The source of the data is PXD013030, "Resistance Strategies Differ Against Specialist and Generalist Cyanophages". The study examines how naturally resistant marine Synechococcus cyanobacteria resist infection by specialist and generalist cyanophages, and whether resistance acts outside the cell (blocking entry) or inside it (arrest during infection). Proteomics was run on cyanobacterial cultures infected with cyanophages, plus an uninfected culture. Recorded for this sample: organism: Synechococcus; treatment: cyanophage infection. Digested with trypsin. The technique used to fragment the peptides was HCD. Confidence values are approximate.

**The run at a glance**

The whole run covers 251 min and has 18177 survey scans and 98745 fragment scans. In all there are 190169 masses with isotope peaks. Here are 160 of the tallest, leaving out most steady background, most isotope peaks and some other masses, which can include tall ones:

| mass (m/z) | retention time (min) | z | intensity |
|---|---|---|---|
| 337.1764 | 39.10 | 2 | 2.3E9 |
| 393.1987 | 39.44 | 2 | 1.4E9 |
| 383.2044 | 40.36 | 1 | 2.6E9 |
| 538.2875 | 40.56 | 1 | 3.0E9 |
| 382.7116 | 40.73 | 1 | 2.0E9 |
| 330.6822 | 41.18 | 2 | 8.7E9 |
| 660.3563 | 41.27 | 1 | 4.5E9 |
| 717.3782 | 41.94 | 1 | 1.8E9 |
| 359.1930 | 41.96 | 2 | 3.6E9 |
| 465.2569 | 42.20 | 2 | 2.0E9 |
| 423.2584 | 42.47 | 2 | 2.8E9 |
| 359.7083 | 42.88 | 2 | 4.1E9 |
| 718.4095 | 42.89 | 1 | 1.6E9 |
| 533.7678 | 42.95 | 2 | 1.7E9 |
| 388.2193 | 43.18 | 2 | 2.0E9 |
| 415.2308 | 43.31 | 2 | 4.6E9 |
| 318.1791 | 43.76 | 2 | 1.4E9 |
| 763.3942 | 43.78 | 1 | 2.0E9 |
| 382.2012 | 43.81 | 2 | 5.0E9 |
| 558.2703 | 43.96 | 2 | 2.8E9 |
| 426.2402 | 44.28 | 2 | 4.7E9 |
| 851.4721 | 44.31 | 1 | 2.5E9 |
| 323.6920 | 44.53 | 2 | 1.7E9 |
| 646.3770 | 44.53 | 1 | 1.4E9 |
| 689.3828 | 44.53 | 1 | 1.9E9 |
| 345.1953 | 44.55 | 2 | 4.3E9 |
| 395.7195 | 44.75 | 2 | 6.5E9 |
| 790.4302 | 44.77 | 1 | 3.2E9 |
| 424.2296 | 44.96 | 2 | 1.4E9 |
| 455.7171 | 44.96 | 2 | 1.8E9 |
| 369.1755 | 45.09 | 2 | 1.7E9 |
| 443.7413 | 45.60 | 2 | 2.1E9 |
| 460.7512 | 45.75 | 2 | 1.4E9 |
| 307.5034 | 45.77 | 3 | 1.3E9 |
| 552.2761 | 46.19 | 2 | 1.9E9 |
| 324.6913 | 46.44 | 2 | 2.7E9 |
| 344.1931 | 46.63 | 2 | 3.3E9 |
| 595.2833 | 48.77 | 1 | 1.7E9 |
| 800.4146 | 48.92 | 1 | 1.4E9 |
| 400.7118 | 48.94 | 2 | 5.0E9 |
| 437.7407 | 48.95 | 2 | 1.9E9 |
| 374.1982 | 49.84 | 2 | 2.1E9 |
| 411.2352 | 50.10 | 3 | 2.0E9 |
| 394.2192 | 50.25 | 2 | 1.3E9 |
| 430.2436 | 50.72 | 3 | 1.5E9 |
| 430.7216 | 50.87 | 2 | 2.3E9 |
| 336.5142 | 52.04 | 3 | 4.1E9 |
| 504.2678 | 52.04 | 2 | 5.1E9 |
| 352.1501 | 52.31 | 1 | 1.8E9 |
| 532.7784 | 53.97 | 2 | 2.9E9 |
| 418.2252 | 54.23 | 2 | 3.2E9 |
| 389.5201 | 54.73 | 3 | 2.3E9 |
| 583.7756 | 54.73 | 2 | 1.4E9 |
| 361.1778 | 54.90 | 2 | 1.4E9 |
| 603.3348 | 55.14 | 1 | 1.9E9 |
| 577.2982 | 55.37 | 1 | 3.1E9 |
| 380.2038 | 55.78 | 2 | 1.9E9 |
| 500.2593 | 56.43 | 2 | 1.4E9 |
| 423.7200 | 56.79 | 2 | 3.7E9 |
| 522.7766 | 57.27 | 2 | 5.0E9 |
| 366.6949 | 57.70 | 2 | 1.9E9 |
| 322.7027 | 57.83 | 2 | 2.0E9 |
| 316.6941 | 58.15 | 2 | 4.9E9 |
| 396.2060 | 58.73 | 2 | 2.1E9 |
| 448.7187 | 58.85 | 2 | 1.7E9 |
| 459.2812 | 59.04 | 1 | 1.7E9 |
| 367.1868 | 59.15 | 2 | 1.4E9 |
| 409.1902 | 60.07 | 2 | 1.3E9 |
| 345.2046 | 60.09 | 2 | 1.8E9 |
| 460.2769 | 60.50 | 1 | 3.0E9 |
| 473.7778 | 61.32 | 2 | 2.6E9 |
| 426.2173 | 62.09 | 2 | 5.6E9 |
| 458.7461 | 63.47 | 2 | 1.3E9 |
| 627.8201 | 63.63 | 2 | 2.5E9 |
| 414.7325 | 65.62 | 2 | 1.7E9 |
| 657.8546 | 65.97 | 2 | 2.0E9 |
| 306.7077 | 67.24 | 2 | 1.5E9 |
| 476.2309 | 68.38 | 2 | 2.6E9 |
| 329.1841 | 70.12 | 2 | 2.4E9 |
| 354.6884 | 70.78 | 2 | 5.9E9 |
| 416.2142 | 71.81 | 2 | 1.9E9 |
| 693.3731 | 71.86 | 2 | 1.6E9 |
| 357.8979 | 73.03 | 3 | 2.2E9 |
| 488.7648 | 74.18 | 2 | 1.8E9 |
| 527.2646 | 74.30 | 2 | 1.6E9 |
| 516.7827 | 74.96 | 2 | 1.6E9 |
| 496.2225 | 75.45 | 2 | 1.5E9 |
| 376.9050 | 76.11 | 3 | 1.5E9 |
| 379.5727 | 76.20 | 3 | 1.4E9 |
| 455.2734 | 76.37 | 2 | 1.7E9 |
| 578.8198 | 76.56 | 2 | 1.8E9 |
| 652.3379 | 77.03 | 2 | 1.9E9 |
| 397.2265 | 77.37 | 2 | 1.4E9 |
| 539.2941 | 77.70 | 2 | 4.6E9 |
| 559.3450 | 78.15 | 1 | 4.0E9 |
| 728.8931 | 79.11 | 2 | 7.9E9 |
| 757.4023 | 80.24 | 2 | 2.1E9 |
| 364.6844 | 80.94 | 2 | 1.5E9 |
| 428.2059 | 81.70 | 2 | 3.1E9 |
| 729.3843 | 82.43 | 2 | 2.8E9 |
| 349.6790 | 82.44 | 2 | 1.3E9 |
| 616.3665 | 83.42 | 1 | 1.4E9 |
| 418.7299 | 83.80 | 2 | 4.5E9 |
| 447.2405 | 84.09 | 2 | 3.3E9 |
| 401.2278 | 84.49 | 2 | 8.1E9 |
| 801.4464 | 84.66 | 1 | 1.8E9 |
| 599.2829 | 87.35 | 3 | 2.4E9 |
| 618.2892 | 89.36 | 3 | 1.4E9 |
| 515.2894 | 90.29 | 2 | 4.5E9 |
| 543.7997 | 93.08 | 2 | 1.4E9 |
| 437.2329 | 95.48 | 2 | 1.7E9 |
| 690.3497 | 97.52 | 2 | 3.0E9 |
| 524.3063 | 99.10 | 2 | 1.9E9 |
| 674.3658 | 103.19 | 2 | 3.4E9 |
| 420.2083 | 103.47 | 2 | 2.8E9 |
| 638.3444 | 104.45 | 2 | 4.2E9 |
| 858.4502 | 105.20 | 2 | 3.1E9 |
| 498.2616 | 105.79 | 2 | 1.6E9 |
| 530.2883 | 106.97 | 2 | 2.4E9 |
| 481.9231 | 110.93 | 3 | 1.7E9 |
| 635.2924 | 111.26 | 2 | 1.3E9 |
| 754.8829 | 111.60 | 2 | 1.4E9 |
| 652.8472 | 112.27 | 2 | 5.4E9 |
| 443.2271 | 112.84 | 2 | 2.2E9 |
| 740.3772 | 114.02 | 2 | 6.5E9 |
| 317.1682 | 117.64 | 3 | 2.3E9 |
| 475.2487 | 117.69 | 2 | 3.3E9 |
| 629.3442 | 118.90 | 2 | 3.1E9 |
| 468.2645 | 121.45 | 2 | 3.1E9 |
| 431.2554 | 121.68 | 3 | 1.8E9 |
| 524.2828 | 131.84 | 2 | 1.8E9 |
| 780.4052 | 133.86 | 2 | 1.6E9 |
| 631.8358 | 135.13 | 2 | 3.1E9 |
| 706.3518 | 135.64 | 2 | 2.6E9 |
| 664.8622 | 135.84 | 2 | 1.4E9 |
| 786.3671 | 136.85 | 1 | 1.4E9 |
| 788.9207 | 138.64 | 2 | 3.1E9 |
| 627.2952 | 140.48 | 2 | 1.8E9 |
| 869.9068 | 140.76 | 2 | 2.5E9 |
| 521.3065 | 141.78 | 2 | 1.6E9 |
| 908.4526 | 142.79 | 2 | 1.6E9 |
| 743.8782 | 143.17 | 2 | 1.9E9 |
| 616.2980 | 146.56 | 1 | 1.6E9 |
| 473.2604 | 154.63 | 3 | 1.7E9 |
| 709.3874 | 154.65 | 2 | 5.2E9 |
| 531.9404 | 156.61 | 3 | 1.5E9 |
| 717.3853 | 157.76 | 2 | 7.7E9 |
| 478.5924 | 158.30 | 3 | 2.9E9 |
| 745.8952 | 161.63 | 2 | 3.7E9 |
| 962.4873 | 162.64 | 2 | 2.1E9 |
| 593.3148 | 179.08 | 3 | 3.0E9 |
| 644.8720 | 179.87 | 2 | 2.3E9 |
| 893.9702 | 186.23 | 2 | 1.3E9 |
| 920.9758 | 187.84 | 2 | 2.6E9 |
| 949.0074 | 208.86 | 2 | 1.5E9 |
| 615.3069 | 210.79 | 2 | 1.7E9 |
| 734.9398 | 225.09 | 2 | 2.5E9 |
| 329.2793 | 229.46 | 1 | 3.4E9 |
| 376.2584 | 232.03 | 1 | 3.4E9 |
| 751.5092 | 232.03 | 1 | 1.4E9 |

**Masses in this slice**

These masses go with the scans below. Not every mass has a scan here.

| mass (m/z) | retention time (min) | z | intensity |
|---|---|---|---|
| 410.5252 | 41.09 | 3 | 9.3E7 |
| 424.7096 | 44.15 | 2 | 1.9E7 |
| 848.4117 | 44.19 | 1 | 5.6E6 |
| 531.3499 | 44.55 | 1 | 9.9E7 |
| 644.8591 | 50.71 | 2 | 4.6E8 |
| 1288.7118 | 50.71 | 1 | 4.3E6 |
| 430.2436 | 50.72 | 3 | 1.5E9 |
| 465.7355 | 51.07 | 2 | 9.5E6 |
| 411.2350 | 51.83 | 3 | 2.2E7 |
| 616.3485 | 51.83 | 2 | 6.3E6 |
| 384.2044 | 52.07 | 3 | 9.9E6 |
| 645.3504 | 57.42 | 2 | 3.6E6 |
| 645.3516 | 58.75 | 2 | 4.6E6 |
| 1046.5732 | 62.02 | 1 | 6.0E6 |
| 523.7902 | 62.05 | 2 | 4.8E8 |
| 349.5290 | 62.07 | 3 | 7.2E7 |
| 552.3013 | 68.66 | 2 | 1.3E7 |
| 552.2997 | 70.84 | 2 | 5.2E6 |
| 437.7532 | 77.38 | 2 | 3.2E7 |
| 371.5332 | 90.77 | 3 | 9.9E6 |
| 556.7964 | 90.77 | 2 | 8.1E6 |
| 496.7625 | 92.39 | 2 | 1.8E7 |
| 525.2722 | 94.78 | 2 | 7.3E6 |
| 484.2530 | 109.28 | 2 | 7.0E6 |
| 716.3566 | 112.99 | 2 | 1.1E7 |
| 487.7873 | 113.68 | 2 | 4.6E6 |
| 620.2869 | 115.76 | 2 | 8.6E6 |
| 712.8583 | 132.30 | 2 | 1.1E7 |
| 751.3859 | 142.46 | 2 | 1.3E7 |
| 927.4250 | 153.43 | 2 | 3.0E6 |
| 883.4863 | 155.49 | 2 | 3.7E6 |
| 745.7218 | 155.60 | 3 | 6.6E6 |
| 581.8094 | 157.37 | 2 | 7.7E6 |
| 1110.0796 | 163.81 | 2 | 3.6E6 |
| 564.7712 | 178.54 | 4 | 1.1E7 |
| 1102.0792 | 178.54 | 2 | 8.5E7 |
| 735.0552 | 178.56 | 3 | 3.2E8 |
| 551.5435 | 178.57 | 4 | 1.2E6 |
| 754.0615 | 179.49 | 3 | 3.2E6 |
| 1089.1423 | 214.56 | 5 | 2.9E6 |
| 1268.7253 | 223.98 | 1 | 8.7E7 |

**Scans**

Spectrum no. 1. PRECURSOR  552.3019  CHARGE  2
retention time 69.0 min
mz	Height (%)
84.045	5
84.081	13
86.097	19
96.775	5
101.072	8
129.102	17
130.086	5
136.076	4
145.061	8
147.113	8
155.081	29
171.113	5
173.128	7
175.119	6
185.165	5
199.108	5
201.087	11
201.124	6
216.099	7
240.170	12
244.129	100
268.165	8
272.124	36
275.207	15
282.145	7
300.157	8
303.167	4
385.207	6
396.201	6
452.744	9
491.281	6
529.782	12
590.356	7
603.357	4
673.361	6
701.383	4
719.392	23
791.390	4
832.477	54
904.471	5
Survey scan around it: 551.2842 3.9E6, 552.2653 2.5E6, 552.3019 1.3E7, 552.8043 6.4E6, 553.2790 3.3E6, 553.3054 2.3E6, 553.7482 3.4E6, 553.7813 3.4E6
Assigned peaks:
244.129	a2
832.477	y7
272.124	b2
719.392	y6
86.097	L/I immonium
129.102	y1-H2O
275.207	y2
84.081	K-NH3 immonium
147.113	y1
145.061	a1
173.128	internal VT-CO
590.356	y5
491.281	y4
385.207	b3
201.124	internal VT
84.045	E-H2O immonium
130.086	y1-NH3
701.383	y6-H2O
Interpretation: [Carbamidomethyl]-DVIEVTDKK
Chance of being right: 0.60
Not ruled out: D[Carbamidomethyl]VIEVTDKK (0.10)

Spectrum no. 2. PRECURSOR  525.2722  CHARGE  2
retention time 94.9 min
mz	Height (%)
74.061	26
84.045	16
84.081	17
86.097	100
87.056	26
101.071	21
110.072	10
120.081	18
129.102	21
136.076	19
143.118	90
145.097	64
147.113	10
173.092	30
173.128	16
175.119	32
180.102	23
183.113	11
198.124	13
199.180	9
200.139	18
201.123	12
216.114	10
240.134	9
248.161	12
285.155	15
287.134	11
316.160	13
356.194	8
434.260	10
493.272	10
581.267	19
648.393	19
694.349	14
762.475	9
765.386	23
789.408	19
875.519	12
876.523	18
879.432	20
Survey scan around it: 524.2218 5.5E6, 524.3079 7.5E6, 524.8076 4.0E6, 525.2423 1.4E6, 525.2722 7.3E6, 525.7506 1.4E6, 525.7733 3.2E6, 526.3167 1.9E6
Assigned peaks:
86.097	L/I immonium
143.118	a1
175.119	y1
87.056	N immonium
765.386	y6
879.432	y7
136.076	Y immonium
581.267	y4
84.045	E-H2O immonium
285.155	b2
694.349	y5
356.194	b3
Interpretation: [Carbamidomethyl]-LNALNEYR
Chance of being right: 0.85
Not ruled out: none

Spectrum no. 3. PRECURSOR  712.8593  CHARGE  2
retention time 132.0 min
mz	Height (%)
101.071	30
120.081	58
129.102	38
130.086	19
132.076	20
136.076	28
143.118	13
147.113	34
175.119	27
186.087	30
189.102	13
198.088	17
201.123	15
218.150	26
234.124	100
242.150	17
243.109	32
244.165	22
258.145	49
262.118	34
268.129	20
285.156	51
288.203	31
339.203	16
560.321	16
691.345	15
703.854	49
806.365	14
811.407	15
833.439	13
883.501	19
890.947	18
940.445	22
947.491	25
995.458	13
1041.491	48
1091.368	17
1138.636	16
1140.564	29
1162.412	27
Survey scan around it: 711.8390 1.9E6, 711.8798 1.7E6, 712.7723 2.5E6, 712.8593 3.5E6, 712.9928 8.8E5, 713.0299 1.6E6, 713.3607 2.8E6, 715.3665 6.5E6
Assigned peaks:
285.156	b3
703.854	p-H2O^2+
1041.491	y9
129.102	y1-H2O
147.113	y1
186.087	b2
101.071	a1
1140.564	y10
136.076	Y immonium
218.150	y2
940.445	y8
268.129	b3-NH3
130.086	y1-NH3
811.407	y7
201.123	y2-NH3
Interpretation: QGVVTEEMAYVAK
Chance of being right: 0.99
Not ruled out: none

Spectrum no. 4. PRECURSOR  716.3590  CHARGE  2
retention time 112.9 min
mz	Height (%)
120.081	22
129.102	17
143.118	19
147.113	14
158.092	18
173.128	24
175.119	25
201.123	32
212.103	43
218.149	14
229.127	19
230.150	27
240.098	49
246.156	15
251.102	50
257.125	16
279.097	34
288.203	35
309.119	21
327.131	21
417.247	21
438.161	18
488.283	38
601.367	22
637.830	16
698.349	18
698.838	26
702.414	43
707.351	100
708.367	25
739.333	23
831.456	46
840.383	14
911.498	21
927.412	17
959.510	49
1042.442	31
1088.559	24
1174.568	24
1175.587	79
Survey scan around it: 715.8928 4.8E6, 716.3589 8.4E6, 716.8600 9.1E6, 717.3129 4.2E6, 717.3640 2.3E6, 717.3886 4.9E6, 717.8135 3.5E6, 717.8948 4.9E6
Assigned peaks:
707.351	p-H2O^2+
1175.587	y10
959.510	y8
240.098	b2-NH3
831.456	y7
702.414	y6
488.283	y4
288.203	y2
175.119	y1
1088.559	y9
601.367	y5
417.247	y3
327.131	b3-NH3
229.127	a2
158.092	a1
927.412	b8-NH3
257.125	b2
Interpretation: [Carbamidomethyl]-QASEQETLAELR
Chance of being right: 0.45
Not ruled out: none

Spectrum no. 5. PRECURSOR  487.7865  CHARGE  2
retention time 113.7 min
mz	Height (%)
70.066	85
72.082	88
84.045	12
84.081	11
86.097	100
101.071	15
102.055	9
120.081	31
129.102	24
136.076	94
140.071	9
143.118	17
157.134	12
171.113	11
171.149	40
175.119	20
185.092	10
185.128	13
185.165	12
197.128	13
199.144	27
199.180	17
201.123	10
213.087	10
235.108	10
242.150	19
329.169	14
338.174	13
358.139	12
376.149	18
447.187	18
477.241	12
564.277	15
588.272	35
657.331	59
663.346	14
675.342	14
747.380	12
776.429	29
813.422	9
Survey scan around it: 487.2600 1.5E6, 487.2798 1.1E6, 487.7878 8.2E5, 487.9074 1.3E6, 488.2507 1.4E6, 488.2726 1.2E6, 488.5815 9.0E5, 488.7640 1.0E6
Assigned peaks:
86.097	L/I immonium
136.076	Y immonium
72.082	V immonium
70.066	P immonium
171.149	a2
776.429	y6
199.144	b2
175.119	y1
564.277	y4
663.346	y5
84.045	E-H2O immonium
102.055	E immonium
Interpretation: VVLVEYPR
Chance of being right: 0.98
Not ruled out: none

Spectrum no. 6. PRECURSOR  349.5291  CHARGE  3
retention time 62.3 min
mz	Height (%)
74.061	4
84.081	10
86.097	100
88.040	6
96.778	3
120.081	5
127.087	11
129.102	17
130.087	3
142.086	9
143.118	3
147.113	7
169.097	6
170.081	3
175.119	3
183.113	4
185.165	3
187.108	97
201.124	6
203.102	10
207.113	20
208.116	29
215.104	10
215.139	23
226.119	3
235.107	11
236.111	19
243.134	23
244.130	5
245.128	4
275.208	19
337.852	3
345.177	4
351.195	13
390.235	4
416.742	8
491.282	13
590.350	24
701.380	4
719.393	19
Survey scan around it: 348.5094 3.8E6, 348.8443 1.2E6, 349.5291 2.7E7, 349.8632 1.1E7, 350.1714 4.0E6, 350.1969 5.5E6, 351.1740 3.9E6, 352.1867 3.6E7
Assigned peaks:
86.097	L/I immonium
187.108	a2
590.350	y5
215.139	internal IE-CO
243.134	internal IE
275.208	y2
719.393	y6
129.102	y1-H2O
491.282	y4
351.195	y6-H2O^2+
84.081	K-NH3 immonium
215.104	b2
416.742	y7^2+
147.113	y1
201.124	internal VT
88.040	a1
244.130	internal DK
701.380	y6-H2O
183.113	internal VT-H2O
390.235	y3
74.061	y1^2+
345.177	internal TDK
130.087	y1-NH3
Interpretation: DVIEVTDKK
Chance of being right: 0.99
Not ruled out: none

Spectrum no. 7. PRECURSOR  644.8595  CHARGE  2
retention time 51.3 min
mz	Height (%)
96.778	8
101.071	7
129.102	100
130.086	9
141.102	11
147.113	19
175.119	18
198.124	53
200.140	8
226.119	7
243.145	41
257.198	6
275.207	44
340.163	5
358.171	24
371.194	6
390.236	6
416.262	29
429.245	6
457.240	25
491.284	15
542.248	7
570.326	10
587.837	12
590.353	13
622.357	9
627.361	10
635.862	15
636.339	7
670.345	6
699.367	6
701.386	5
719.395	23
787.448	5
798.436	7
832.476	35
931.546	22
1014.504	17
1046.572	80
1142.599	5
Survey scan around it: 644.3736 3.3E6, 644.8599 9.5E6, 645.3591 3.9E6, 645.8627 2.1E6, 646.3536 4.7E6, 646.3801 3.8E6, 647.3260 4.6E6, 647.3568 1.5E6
Compared with scan 6, this peptide measures about 242.14 Da heavier. The peaks in common include scan 6's y1, y2, y3, y4, y5 and y6. Shifted by that mass: scan 6's b2 to 457.240 (b4 here).
Assigned peaks:
129.102	y1-H2O
1046.572	y9
275.207	y2
243.145	b2
832.476	y7
457.240	b4
358.171	b3
719.395	y6
931.546	y8
147.113	y1
1014.504	b9
491.284	y4
590.353	y5
587.837	y10^2+
570.326	b5
130.086	y1-NH3
798.436	b7
226.119	b2-NH3
636.339	p-NH3^2+
257.198	y2-H2O
699.367	b6
390.236	y3
429.245	a4
701.386	y6-H2O
340.163	b3-H2O
1142.599	b10
Interpretation: [Carbamidomethyl]-GKDVIEVTDKK
Chance of being right: 0.85
Not ruled out: none

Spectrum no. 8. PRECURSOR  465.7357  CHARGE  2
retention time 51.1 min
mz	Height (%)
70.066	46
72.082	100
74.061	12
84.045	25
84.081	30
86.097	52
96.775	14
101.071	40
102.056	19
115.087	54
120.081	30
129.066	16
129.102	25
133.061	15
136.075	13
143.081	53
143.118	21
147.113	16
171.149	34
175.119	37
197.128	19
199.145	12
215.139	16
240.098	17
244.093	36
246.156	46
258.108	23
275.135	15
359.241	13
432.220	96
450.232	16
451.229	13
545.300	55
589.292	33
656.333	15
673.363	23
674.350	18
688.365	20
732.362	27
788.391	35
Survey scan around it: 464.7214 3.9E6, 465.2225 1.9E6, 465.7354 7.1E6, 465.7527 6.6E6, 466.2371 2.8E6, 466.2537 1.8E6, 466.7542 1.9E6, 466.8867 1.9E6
Assigned peaks:
432.220	y4
545.300	y5
115.087	a2
143.081	b2
86.097	L/I immonium
246.156	y2
101.071	Q immonium
175.119	y1
244.093	internal DQ
788.391	y7
84.045	E-H2O immonium
673.363	y6
258.108	b3
102.056	E immonium
240.098	b3-H2O
656.333	y6-NH3
Interpretation: AADQLGEAR
Chance of being right: 0.99
Not ruled out: none

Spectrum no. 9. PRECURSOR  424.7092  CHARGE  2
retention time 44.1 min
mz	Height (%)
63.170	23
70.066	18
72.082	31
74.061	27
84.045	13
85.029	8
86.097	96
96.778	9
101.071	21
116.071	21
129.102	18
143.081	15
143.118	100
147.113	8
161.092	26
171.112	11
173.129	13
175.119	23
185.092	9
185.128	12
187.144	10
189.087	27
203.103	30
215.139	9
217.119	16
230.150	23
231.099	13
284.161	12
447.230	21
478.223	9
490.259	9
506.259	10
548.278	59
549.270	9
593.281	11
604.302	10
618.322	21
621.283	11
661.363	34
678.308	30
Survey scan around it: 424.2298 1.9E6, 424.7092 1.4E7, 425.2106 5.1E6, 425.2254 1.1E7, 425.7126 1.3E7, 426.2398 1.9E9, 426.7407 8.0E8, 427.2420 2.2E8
Assigned peaks:
86.097	L/I immonium
203.103	a2
74.061	a1
175.119	y1
618.322	y5
101.071	Q immonium
84.045	E-H2O immonium
231.099	b2
490.259	y4
Interpretation: TEQDLSR
Chance of being right: 0.90
Not ruled out: none

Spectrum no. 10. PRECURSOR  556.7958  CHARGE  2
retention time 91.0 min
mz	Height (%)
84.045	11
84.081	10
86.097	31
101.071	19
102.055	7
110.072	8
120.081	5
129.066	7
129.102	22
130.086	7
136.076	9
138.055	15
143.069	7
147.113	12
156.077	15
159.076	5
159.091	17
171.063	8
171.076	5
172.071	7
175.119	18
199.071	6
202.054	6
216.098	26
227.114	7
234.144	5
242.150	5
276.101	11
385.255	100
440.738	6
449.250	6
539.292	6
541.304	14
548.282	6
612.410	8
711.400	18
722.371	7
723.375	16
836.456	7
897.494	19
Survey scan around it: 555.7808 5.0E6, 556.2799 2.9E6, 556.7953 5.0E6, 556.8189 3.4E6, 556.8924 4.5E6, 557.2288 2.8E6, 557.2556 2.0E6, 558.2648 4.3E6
Assigned peaks:
86.097	L/I immonium
216.098	b2
129.102	y1-H2O
897.494	y8
159.091	W immonium
541.304	y5
147.113	y1
84.081	K-NH3 immonium
110.072	H immonium
130.086	y1-NH3
199.071	b2-NH3
548.282	p-NH3^2+
449.250	y8^2+
440.738	y8-NH3^2+
Interpretation: TNWGIGHSIK
Chance of being right: 0.90
Not ruled out: none

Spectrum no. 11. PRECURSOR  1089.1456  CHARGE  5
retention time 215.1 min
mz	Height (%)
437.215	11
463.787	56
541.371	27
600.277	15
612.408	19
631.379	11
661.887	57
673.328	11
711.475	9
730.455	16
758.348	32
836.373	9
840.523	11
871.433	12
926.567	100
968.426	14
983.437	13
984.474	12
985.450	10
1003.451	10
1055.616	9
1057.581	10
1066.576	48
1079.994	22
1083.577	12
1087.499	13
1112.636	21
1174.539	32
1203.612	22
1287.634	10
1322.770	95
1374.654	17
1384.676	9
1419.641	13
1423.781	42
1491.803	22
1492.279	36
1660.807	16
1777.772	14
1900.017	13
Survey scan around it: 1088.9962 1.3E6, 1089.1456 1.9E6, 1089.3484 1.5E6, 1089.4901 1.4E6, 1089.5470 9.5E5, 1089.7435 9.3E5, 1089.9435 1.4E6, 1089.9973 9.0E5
Assigned peaks: nothing assigned
Interpretation: no confident match

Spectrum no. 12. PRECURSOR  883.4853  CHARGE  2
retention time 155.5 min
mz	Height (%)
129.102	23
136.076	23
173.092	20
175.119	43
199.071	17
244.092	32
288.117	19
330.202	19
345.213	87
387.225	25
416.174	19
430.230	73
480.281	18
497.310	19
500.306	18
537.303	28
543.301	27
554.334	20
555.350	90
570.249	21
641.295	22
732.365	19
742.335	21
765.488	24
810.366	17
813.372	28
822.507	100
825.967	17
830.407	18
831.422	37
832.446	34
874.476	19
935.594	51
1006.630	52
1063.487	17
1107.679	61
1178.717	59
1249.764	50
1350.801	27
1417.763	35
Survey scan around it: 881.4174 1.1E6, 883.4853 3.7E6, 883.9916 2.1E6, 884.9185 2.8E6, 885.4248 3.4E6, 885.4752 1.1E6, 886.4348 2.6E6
Assigned peaks:
822.507	y8
555.350	y5
345.213	y3
1107.679	y11
1178.717	y12
1006.630	y10
935.594	y9
1249.764	y13
244.092	internal DQ
813.372	b9-H2O
1350.801	y14
765.488	y7
129.102	y1-H2O
641.295	b7-H2O
570.249	b6-H2O
742.335	b8-H2O
173.092	b2
874.476	p-H2O^2+
416.174	b4
288.117	b3
Interpretation: TADQTAATAIGPIPLPTK
Chance of being right: 0.99
Not ruled out: none

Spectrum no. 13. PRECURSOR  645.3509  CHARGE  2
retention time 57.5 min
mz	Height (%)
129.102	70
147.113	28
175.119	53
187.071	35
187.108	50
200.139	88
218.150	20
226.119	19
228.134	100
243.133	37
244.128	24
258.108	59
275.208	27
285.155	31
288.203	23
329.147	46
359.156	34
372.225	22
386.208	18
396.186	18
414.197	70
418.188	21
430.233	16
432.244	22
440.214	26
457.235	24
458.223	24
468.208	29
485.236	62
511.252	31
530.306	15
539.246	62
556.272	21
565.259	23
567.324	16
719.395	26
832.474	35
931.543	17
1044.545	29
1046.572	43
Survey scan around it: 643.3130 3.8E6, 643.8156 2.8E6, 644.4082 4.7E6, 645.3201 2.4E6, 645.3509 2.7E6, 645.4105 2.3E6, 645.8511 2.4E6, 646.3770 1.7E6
Relative to scan 7, this peptide measures about 0.98 Da heavier. The peaks in common include that scan's y1, y2, y6, y7, y8 and y9. Moved by the same mass: scan 7's b2 to 244.128, b3 to 359.156, b4 to 458.223.
Assigned peaks:
129.102	y1-H2O
1046.572	y9
832.474	y7
359.156	b3
147.113	y1
275.208	y2
440.214	b4-H2O
719.395	y6
244.128	b2
458.223	b4
372.225	y3-H2O
226.119	b2-H2O
931.543	y8
Interpretation: GK[Carboxymethyl]DVIEVTDKK
Chance of being right: 0.75
Not ruled out: none

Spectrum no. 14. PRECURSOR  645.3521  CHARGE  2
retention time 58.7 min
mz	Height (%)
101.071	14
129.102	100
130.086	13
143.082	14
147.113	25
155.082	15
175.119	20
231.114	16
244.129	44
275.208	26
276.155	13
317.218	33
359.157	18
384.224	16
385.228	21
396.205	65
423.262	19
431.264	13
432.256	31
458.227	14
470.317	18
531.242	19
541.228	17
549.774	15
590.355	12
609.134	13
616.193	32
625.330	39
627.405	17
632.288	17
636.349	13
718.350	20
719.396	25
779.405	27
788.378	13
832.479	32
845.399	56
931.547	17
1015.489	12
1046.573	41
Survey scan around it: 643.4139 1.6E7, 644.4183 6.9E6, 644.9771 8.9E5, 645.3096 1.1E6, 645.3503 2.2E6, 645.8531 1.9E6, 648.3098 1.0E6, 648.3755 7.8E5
Against scan 7, this peptide measures about 0.99 Da heavier. The peaks in common include that scan's y1, y2, y5, y6, y7, y8 and y9. Shifted by that mass: that scan's b2 to 244.129, b3 to 359.157, b4 to 458.227, b9 to 1015.489.
Assigned peaks:
129.102	y1-H2O
244.129	b2
1046.573	y9
832.479	y7
275.208	y2
147.113	y1
719.396	y6
359.157	b3
931.547	y8
458.227	b4
130.086	y1-NH3
636.349	p-H2O^2+
1015.489	b9
590.355	y5
Interpretation: GK[Carboxymethyl]DVIEVTDKK
Chance of being right: 0.70
Not ruled out: none

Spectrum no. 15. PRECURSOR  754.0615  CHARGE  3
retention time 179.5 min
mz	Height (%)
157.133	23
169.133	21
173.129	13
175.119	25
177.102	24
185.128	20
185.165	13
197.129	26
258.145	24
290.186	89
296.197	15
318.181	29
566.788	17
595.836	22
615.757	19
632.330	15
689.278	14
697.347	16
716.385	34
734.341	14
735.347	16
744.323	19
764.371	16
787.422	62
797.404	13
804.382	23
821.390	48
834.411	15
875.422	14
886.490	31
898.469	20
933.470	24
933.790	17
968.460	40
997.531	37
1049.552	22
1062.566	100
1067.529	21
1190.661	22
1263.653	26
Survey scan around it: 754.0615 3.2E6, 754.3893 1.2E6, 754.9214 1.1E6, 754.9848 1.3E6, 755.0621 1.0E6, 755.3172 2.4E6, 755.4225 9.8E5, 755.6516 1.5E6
Assigned peaks:
821.390	y8
968.460	y9
997.531	b8
1263.653	y12
175.119	y1
1067.529	y10
898.469	b7
764.371	y7
632.330	y12^2+
296.197	internal VPV
Interpretation: [Carbamidomethyl]-KLIDQDQVPVVFGGWTSASR
Chance of being right: 0.15
Not ruled out: K[Carbamidomethyl]LIDQDQVPVVFGGWTSASR (0.10); KLIDQD[Carbamidomethyl]QVPVVFGGWTSASR (0.05); KLID[Carbamidomethyl]QDQVPVVFGGWTSASR (0.05)

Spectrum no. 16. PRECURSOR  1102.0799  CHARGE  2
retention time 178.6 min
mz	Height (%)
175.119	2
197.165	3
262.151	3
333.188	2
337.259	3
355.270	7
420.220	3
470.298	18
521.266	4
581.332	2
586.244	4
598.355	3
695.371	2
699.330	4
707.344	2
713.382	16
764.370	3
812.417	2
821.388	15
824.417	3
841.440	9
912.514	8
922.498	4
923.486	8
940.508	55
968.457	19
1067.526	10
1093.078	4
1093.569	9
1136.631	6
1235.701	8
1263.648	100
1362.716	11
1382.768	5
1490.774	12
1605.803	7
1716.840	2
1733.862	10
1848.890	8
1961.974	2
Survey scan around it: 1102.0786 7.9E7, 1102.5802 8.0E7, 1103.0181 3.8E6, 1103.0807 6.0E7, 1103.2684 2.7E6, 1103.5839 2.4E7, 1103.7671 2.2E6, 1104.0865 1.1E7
Assigned peaks:
1263.648	y12
940.508	b8
968.457	y9
470.298	b4
713.382	b6
821.388	y8
1490.774	y14
1362.716	y13
1067.526	y10
1733.862	y16
841.440	b7
1093.569	p-NH3^2+
912.514	a8
1235.701	b11
923.486	b8-NH3
1848.890	y17
1605.803	y15
355.270	b3
1136.631	b10
1382.768	b12
1093.078	p-H2O^2+
521.266	y5
922.498	b8-H2O
598.355	b5
764.370	y7
824.417	b7-NH3
337.259	b3-H2O
420.220	y4
262.151	y2
333.188	y3
1716.840	y16-NH3
1961.974	y18
581.332	b5-NH3
707.344	y6
175.119	y1
695.371	b6-H2O
Interpretation: KLIDQDQVPVVFGGWTSASR
Chance of being right: 0.99
Not ruled out: none

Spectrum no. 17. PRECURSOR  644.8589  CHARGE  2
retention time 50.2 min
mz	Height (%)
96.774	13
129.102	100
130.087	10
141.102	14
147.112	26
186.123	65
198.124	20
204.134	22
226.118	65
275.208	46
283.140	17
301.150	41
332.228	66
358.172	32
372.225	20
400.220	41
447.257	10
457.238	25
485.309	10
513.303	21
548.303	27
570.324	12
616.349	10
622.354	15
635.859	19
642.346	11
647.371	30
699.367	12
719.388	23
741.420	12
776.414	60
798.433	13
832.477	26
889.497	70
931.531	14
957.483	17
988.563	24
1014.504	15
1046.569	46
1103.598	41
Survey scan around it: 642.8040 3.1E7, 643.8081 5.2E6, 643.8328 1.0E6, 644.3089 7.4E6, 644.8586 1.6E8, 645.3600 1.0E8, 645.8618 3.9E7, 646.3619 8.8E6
Assigned peaks: nothing assigned
Interpretation: none found

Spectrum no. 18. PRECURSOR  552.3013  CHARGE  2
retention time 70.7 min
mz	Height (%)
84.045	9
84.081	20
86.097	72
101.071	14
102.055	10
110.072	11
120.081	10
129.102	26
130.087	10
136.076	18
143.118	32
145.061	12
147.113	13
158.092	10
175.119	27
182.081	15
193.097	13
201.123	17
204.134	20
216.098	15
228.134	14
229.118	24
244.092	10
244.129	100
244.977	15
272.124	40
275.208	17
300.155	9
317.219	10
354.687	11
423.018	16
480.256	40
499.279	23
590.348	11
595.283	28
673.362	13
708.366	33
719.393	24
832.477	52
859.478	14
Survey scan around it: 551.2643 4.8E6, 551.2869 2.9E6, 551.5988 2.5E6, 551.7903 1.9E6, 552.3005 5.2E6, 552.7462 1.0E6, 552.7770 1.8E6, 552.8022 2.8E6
Assigned peaks:
244.129	a2
86.097	L/I immonium
832.477	y7
272.124	b2
129.102	y1-H2O
719.393	y6
84.081	K-NH3 immonium
275.208	y2
147.113	y1
145.061	a1
590.348	y5
130.087	y1-NH3
102.055	E immonium
84.045	E-H2O immonium
Interpretation: [Carbamidomethyl]-DVIEVTDKK
Chance of being right: 0.45
Not ruled out: D[Carbamidomethyl]VIEVTDKK (0.25)

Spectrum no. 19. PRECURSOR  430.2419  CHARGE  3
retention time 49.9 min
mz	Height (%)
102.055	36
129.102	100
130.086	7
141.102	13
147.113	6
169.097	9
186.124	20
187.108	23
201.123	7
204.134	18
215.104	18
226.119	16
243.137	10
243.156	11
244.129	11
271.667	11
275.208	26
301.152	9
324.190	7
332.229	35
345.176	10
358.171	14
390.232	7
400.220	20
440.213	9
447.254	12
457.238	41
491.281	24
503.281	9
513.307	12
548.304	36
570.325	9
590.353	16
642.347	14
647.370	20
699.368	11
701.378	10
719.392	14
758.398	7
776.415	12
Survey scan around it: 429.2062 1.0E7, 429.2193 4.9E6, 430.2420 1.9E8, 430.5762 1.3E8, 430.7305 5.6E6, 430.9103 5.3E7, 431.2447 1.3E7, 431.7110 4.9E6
Assigned peaks:
129.102	y1-H2O
548.304	y4
102.055	E immonium
332.229	y2
400.220	b4
186.124	b2
647.370	y5
642.347	b6
776.415	y6
513.307	b5
447.254	y3
301.152	b3
169.097	b2-NH3
130.086	y1-NH3
758.398	y6-H2O
324.190	y5^2+
147.113	y1
Interpretation: GKDVIEVTDK[Carbamidomethyl]K
Chance of being right: 0.20
Not ruled out: GKDVIEVTD[Carbamidomethyl]KK (0.20); [Carbamidomethyl]-GKDVIEVTDKK (0.15); GKD[Carbamidomethyl]VIEVTDKK (0.10)

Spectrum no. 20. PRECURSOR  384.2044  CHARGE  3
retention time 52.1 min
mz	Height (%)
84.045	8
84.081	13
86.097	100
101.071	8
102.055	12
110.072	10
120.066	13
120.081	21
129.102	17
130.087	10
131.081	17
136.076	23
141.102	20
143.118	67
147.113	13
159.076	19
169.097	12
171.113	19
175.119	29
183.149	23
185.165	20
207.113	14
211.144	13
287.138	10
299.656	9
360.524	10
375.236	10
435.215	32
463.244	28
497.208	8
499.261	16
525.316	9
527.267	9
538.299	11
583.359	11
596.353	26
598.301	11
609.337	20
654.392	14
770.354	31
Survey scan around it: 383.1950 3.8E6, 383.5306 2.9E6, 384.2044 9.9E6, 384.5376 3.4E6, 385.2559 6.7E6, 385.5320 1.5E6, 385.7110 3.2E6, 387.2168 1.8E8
Assigned peaks:
86.097	L/I immonium
435.215	y8^2+
770.354	y7
175.119	y1
141.102	a2
169.097	b2
598.301	y5
360.524	y10^3+
110.072	H immonium
527.267	y4
299.656	y5^2+
84.045	Q-NH3 immonium
101.071	Q immonium
Interpretation: APLVGDASHQR
Chance of being right: 0.99
Not ruled out: none

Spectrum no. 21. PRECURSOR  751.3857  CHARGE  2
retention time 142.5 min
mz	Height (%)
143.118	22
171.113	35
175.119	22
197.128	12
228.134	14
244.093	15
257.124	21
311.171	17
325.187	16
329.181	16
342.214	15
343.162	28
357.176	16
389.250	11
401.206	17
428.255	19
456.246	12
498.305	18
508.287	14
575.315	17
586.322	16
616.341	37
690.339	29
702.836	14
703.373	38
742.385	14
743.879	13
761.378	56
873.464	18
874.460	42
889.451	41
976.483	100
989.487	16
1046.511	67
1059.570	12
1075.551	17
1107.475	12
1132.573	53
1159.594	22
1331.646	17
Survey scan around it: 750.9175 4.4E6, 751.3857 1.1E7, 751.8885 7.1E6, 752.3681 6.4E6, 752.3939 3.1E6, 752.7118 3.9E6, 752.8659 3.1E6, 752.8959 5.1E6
Assigned peaks:
976.483	y9
1132.573	y11
889.451	y8
703.373	y7
616.341	y6
171.113	b2
143.118	a2
175.119	y1
257.124	internal GAGA
1075.551	y10
228.134	internal AGV
742.385	p-H2O^2+
508.287	b7-H2O
Interpretation: LGAGAGVSWSPSSGLR
Chance of being right: 0.90
Not ruled out: none

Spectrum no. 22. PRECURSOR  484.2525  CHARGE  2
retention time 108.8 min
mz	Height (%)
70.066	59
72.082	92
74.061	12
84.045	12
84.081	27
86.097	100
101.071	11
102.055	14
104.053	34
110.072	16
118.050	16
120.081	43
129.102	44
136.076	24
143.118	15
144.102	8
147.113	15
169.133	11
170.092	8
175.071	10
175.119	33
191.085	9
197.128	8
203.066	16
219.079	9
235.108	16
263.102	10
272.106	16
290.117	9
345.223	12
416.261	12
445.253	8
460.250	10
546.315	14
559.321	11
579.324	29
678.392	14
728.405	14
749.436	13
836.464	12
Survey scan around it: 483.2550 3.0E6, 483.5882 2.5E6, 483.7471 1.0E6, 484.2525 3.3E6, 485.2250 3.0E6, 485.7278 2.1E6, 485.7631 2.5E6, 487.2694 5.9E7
Assigned peaks:
86.097	L/I immonium
72.082	V immonium
104.053	M immonium
175.119	y1
579.324	y5
136.076	Y immonium
272.106	b3-H2O
235.108	internal YA
678.392	y6
749.436	y7
345.223	y3
416.261	y4
836.464	y8
290.117	b3
219.079	b2
191.085	a2
Interpretation: MSAVYALGR
Chance of being right: 0.90
Not ruled out: none

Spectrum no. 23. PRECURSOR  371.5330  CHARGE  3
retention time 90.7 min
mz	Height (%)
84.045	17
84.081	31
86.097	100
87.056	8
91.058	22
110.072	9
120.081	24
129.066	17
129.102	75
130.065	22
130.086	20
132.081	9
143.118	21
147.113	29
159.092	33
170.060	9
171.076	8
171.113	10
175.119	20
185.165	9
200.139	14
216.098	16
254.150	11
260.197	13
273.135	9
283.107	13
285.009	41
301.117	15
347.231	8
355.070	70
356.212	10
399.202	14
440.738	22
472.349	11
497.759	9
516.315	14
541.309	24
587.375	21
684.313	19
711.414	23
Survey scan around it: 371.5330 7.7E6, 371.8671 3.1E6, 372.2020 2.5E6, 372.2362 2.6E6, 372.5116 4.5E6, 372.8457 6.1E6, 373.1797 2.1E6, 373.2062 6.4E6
Same neutral mass as scan 10, at another charge and at about the same time. Recurring here: that scan's b2, y1 and y5.
Assigned peaks:
86.097	L/I immonium
129.102	y1-H2O
159.092	W immonium
84.081	K-NH3 immonium
147.113	y1
541.309	y5
711.414	y7
440.738	y8-NH3^2+
130.086	y1-NH3
216.098	b2
260.197	y2
356.212	y7^2+
110.072	H immonium
497.759	y9-NH3^2+
87.056	N immonium
347.231	y3
Interpretation: TNWGIGHSIK
Chance of being right: 0.99
Not ruled out: none

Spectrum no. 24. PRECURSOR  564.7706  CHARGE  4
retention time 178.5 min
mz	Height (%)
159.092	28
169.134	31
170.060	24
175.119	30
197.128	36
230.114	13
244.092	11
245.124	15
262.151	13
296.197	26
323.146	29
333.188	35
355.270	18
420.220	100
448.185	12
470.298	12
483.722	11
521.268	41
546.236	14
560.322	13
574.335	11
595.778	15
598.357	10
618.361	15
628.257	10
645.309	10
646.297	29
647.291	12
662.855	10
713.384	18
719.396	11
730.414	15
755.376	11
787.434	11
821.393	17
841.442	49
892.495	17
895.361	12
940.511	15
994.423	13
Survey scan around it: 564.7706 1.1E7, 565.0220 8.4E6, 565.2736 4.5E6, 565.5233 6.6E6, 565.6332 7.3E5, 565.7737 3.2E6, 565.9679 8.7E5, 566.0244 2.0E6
Assigned peaks: nothing assigned
Interpretation: unknown

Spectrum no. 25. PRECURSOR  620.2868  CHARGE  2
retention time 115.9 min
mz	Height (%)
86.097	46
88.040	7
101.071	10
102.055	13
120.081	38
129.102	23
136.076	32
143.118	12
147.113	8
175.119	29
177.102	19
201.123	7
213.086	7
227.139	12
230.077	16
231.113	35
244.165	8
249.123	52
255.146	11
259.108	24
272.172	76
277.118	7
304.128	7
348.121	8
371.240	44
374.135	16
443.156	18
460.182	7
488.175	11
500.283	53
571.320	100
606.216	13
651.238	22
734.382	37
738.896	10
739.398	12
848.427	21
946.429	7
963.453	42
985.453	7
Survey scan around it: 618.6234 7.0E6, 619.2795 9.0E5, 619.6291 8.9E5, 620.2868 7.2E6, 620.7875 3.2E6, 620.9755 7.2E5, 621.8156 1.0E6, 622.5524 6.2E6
Assigned peaks:
571.320	y5
272.172	y2
500.283	y4
249.123	a2
371.240	y3
963.453	y8
120.081	F immonium
734.382	y6
136.076	Y immonium
175.119	y1
259.108	b2-H2O
651.238	b5-H2O
848.427	y7
230.077	internal DN
374.135	b3-H2O
102.055	a1
255.146	y2-NH3
488.175	b4-H2O
946.429	y8-NH3
277.118	b2
88.040	D immonium
Interpretation: EFDNYAEVPR
Chance of being right: 0.99
Not ruled out: none

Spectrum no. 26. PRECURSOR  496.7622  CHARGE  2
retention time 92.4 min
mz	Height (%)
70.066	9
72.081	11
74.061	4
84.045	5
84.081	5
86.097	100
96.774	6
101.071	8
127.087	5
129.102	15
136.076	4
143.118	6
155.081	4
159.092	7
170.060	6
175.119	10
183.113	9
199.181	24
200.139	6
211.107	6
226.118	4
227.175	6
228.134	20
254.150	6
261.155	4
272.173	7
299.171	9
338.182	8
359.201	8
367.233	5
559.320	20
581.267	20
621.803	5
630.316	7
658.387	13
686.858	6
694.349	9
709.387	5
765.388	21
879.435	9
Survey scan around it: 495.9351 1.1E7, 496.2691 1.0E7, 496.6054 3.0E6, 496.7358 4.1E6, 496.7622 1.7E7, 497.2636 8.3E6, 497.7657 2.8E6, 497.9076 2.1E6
Against scan 2, this peptide measures about 57.02 Da lighter. The peaks in common include that scan's y1, y4, y5, y6 and y7. Shifted by that mass: that scan's b2 to 228.134, b3 to 299.171.
Assigned peaks:
86.097	L/I immonium
765.388	y6
228.134	b2
581.267	y4
175.119	y1
879.435	y7
299.171	b3
694.349	y5
338.182	y2
211.107	b2-NH3
200.139	a2
84.045	E-H2O immonium
136.076	Y immonium
Interpretation: LNALNEYR
Chance of being right: 0.99
Not ruled out: none

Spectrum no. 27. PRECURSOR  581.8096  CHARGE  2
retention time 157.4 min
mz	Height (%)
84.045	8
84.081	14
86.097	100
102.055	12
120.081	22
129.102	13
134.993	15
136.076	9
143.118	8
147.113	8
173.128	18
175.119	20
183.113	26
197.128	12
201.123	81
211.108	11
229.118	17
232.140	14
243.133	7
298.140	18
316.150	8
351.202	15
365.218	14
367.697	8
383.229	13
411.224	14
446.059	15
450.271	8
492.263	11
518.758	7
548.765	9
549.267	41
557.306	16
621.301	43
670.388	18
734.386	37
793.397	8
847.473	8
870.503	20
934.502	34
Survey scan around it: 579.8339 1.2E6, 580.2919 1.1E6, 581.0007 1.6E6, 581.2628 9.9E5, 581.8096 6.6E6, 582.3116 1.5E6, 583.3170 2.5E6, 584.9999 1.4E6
Assigned peaks:
86.097	L/I immonium
201.123	a2
621.301	y5
734.386	y6
934.502	y8
870.503	y8-CH4SO
175.119	y1
298.140	b3-H2O
670.388	y6-CH4SO
229.118	b2
557.306	y5-CH4SO
411.224	b4-H2O
232.140	y2
102.055	a1
492.263	y4
211.108	b2-H2O
847.473	y7
316.150	b3
84.045	E-H2O immonium
367.697	y6^2+
243.133	internal LE
Interpretation: EVSLLEM[Oxidation]IGR
Chance of being right: 0.99
Not ruled out: none

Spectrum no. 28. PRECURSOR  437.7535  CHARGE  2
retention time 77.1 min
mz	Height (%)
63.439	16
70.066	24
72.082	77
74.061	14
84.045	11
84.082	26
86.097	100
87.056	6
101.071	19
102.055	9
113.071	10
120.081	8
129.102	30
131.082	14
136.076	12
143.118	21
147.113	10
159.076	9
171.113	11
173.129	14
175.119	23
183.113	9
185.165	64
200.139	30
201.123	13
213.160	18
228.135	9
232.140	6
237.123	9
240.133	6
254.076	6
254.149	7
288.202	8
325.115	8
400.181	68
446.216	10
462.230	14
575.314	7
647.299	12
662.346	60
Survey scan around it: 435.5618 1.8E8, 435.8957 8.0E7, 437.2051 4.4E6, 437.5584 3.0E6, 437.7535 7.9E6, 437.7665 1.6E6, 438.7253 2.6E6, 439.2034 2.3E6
Assigned peaks:
86.097	L/I immonium
72.082	V immonium
185.165	a2
662.346	y6
175.119	y1
213.160	b2
173.129	internal SI-CO
74.061	T immonium
462.230	y4
201.123	internal SI
84.045	E-H2O immonium
183.113	internal SI-H2O
102.055	E immonium
575.314	y5
232.140	y2
Interpretation: LVSITEGR
Chance of being right: 0.99
Not ruled out: none

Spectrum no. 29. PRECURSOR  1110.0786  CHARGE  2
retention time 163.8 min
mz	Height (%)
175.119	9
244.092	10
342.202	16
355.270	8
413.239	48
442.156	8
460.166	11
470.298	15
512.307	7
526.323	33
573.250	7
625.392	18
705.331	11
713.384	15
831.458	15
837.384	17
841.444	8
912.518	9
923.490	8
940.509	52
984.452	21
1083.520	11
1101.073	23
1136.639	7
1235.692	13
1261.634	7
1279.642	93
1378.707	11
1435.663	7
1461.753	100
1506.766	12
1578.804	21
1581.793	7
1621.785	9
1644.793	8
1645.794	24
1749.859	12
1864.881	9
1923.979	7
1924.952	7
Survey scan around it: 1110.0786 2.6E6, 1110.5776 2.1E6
Against scan 16, this peptide measures about 16.00 Da heavier. The peaks in common include that scan's b3, b4, b6, b7, b8, b10, b11 and y1. Shifted by that mass: that scan's y8 to 837.384, y9 to 984.452, y10 to 1083.520, y12 to 1279.642, y13 to 1378.707.
Assigned peaks:
1279.642	y12
940.509	b8
1101.073	p-H2O^2+
984.452	y9
837.384	y8
342.202	internal LID
470.298	b4
713.384	b6
1235.692	b11
1749.859	y16
1506.766	y14
1378.707	y13
1083.520	y10
705.331	y6-H2O
244.092	internal DQ
1864.881	y17
1621.785	y15
912.518	a8
175.119	y1
923.490	b8-NH3
355.270	b3
841.444	b7
1261.634	y12-H2O
1136.639	b10
Interpretation: KLIDQDQVPVVFGGW[Oxidation]TSASR
Chance of being right: 0.65
Not ruled out: none

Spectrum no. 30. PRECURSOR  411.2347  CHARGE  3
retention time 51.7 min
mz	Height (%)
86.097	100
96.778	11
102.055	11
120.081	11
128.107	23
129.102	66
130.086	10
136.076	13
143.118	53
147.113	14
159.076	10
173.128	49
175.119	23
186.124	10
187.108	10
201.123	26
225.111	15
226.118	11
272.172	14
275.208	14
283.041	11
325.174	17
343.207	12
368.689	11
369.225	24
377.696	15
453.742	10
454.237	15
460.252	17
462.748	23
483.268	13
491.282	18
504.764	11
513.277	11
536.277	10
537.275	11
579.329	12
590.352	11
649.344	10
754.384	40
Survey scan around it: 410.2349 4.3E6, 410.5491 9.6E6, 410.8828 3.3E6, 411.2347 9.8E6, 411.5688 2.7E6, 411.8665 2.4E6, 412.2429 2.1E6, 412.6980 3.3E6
Relative to scan 7, this peptide measures about 57.02 Da lighter. Shared peaks include that scan's y1, y2, y4 and y5. Moved by the same mass: that scan's b2 to 186.124.
Assigned peaks:
86.097	L/I immonium
129.102	y1-H2O
491.282	y4
275.208	y2
147.113	y1
579.329	y10-NH3^2+
590.352	y5
102.055	E immonium
187.108	y3-NH3^2+
186.124	b2
130.086	y1-NH3
Interpretation: GKDVIEVTDKK
Chance of being right: 0.99
Not ruled out: none

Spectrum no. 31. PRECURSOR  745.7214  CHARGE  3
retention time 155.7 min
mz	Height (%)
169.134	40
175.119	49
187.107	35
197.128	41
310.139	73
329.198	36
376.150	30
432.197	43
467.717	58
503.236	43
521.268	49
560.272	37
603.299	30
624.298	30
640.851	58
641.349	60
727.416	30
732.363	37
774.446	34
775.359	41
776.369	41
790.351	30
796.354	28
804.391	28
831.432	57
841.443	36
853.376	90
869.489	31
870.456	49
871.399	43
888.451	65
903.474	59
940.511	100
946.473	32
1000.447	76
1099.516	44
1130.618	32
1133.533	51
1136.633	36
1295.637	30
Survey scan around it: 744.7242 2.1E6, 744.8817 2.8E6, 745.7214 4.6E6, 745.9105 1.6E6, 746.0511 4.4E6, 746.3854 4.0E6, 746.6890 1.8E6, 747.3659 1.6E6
Assigned peaks:
940.511	b8
853.376	y8
1000.447	y9
521.268	y5
175.119	y1
1099.516	y10
169.134	b3-H2O^2+
841.443	b7
1136.633	b10
1295.637	y12
796.354	y7
Interpretation: KLIDQDQVPVVFGGW[Dioxidation]TSASR
Chance of being right: 0.40
Not ruled out: none

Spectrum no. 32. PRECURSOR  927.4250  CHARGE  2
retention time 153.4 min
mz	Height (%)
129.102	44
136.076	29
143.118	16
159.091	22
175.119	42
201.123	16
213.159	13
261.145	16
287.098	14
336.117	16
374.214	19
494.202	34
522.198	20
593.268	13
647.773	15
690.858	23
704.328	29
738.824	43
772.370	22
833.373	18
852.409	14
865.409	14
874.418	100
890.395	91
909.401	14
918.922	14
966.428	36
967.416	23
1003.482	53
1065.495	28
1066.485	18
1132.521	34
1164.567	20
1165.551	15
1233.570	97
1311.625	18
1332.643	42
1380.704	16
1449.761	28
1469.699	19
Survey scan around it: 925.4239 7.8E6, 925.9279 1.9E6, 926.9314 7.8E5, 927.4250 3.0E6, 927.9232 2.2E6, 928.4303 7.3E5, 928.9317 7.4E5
Assigned peaks:
1233.570	y11
890.395	y8
1003.482	y9
175.119	y1
1332.643	y12
494.202	a4
1132.521	y10
136.076	Y immonium
704.328	y6
159.091	W immonium
522.198	b4
374.214	y3
833.373	y7
201.123	internal VT
336.117	b3
Interpretation: YDGWVTELGESQDAQR
Chance of being right: 0.90
Not ruled out: none

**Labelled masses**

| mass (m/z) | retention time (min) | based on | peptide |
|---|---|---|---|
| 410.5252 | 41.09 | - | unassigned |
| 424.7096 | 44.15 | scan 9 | TEQDLSR |
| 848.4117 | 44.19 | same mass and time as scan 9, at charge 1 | TEQDLSR |
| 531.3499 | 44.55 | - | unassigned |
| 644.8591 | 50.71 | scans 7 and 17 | [Carbamidomethyl]-GKDVIEVTDKK |
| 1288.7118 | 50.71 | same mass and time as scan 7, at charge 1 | [Carbamidomethyl]-GKDVIEVTDKK |
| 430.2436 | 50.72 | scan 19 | GKDVIEVTDK[Carbamidomethyl]K (only a guess) |
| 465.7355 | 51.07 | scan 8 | AADQLGEAR |
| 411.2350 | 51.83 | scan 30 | GKDVIEVTDKK |
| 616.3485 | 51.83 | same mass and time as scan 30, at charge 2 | GKDVIEVTDKK |
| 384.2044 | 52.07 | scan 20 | APLVGDASHQR |
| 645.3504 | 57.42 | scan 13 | GK[Carboxymethyl]DVIEVTDKK (uncertain) |
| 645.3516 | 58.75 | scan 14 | GK[Carboxymethyl]DVIEVTDKK (uncertain) |
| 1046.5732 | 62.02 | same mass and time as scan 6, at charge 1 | DVIEVTDKK |
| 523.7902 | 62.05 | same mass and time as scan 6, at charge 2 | DVIEVTDKK |
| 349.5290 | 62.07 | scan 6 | DVIEVTDKK |
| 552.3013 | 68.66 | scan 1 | [Carbamidomethyl]-DVIEVTDKK (uncertain) |
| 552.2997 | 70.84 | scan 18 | [Carbamidomethyl]-DVIEVTDKK (only a guess) |
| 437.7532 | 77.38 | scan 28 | LVSITEGR |
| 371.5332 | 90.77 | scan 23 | TNWGIGHSIK |
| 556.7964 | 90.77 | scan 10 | TNWGIGHSIK |
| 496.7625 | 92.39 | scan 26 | LNALNEYR |
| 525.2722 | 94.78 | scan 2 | [Carbamidomethyl]-LNALNEYR |
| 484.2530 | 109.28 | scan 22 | MSAVYALGR |
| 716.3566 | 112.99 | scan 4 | [Carbamidomethyl]-QASEQETLAELR (only a guess) |
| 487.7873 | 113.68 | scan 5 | VVLVEYPR |
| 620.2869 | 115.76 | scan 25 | EFDNYAEVPR |
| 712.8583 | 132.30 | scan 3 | QGVVTEEMAYVAK |
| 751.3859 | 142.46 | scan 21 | LGAGAGVSWSPSSGLR |
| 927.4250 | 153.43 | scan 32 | YDGWVTELGESQDAQR |
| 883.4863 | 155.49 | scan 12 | TADQTAATAIGPIPLPTK |
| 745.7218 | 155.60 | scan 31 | KLIDQDQVPVVFGGW[Dioxidation]TSASR (only a guess) |
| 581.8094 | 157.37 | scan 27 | EVSLLEM[Oxidation]IGR |
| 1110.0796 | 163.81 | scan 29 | KLIDQDQVPVVFGGW[Oxidation]TSASR (uncertain) |
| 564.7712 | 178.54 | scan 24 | unassigned |
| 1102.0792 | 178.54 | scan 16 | KLIDQDQVPVVFGGWTSASR |
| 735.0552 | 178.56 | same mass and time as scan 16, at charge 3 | KLIDQDQVPVVFGGWTSASR |
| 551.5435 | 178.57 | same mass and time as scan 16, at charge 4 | KLIDQDQVPVVFGGWTSASR |
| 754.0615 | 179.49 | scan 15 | [Carbamidomethyl]-KLIDQDQVPVVFGGWTSASR (only a guess) |
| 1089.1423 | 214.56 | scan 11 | unassigned |
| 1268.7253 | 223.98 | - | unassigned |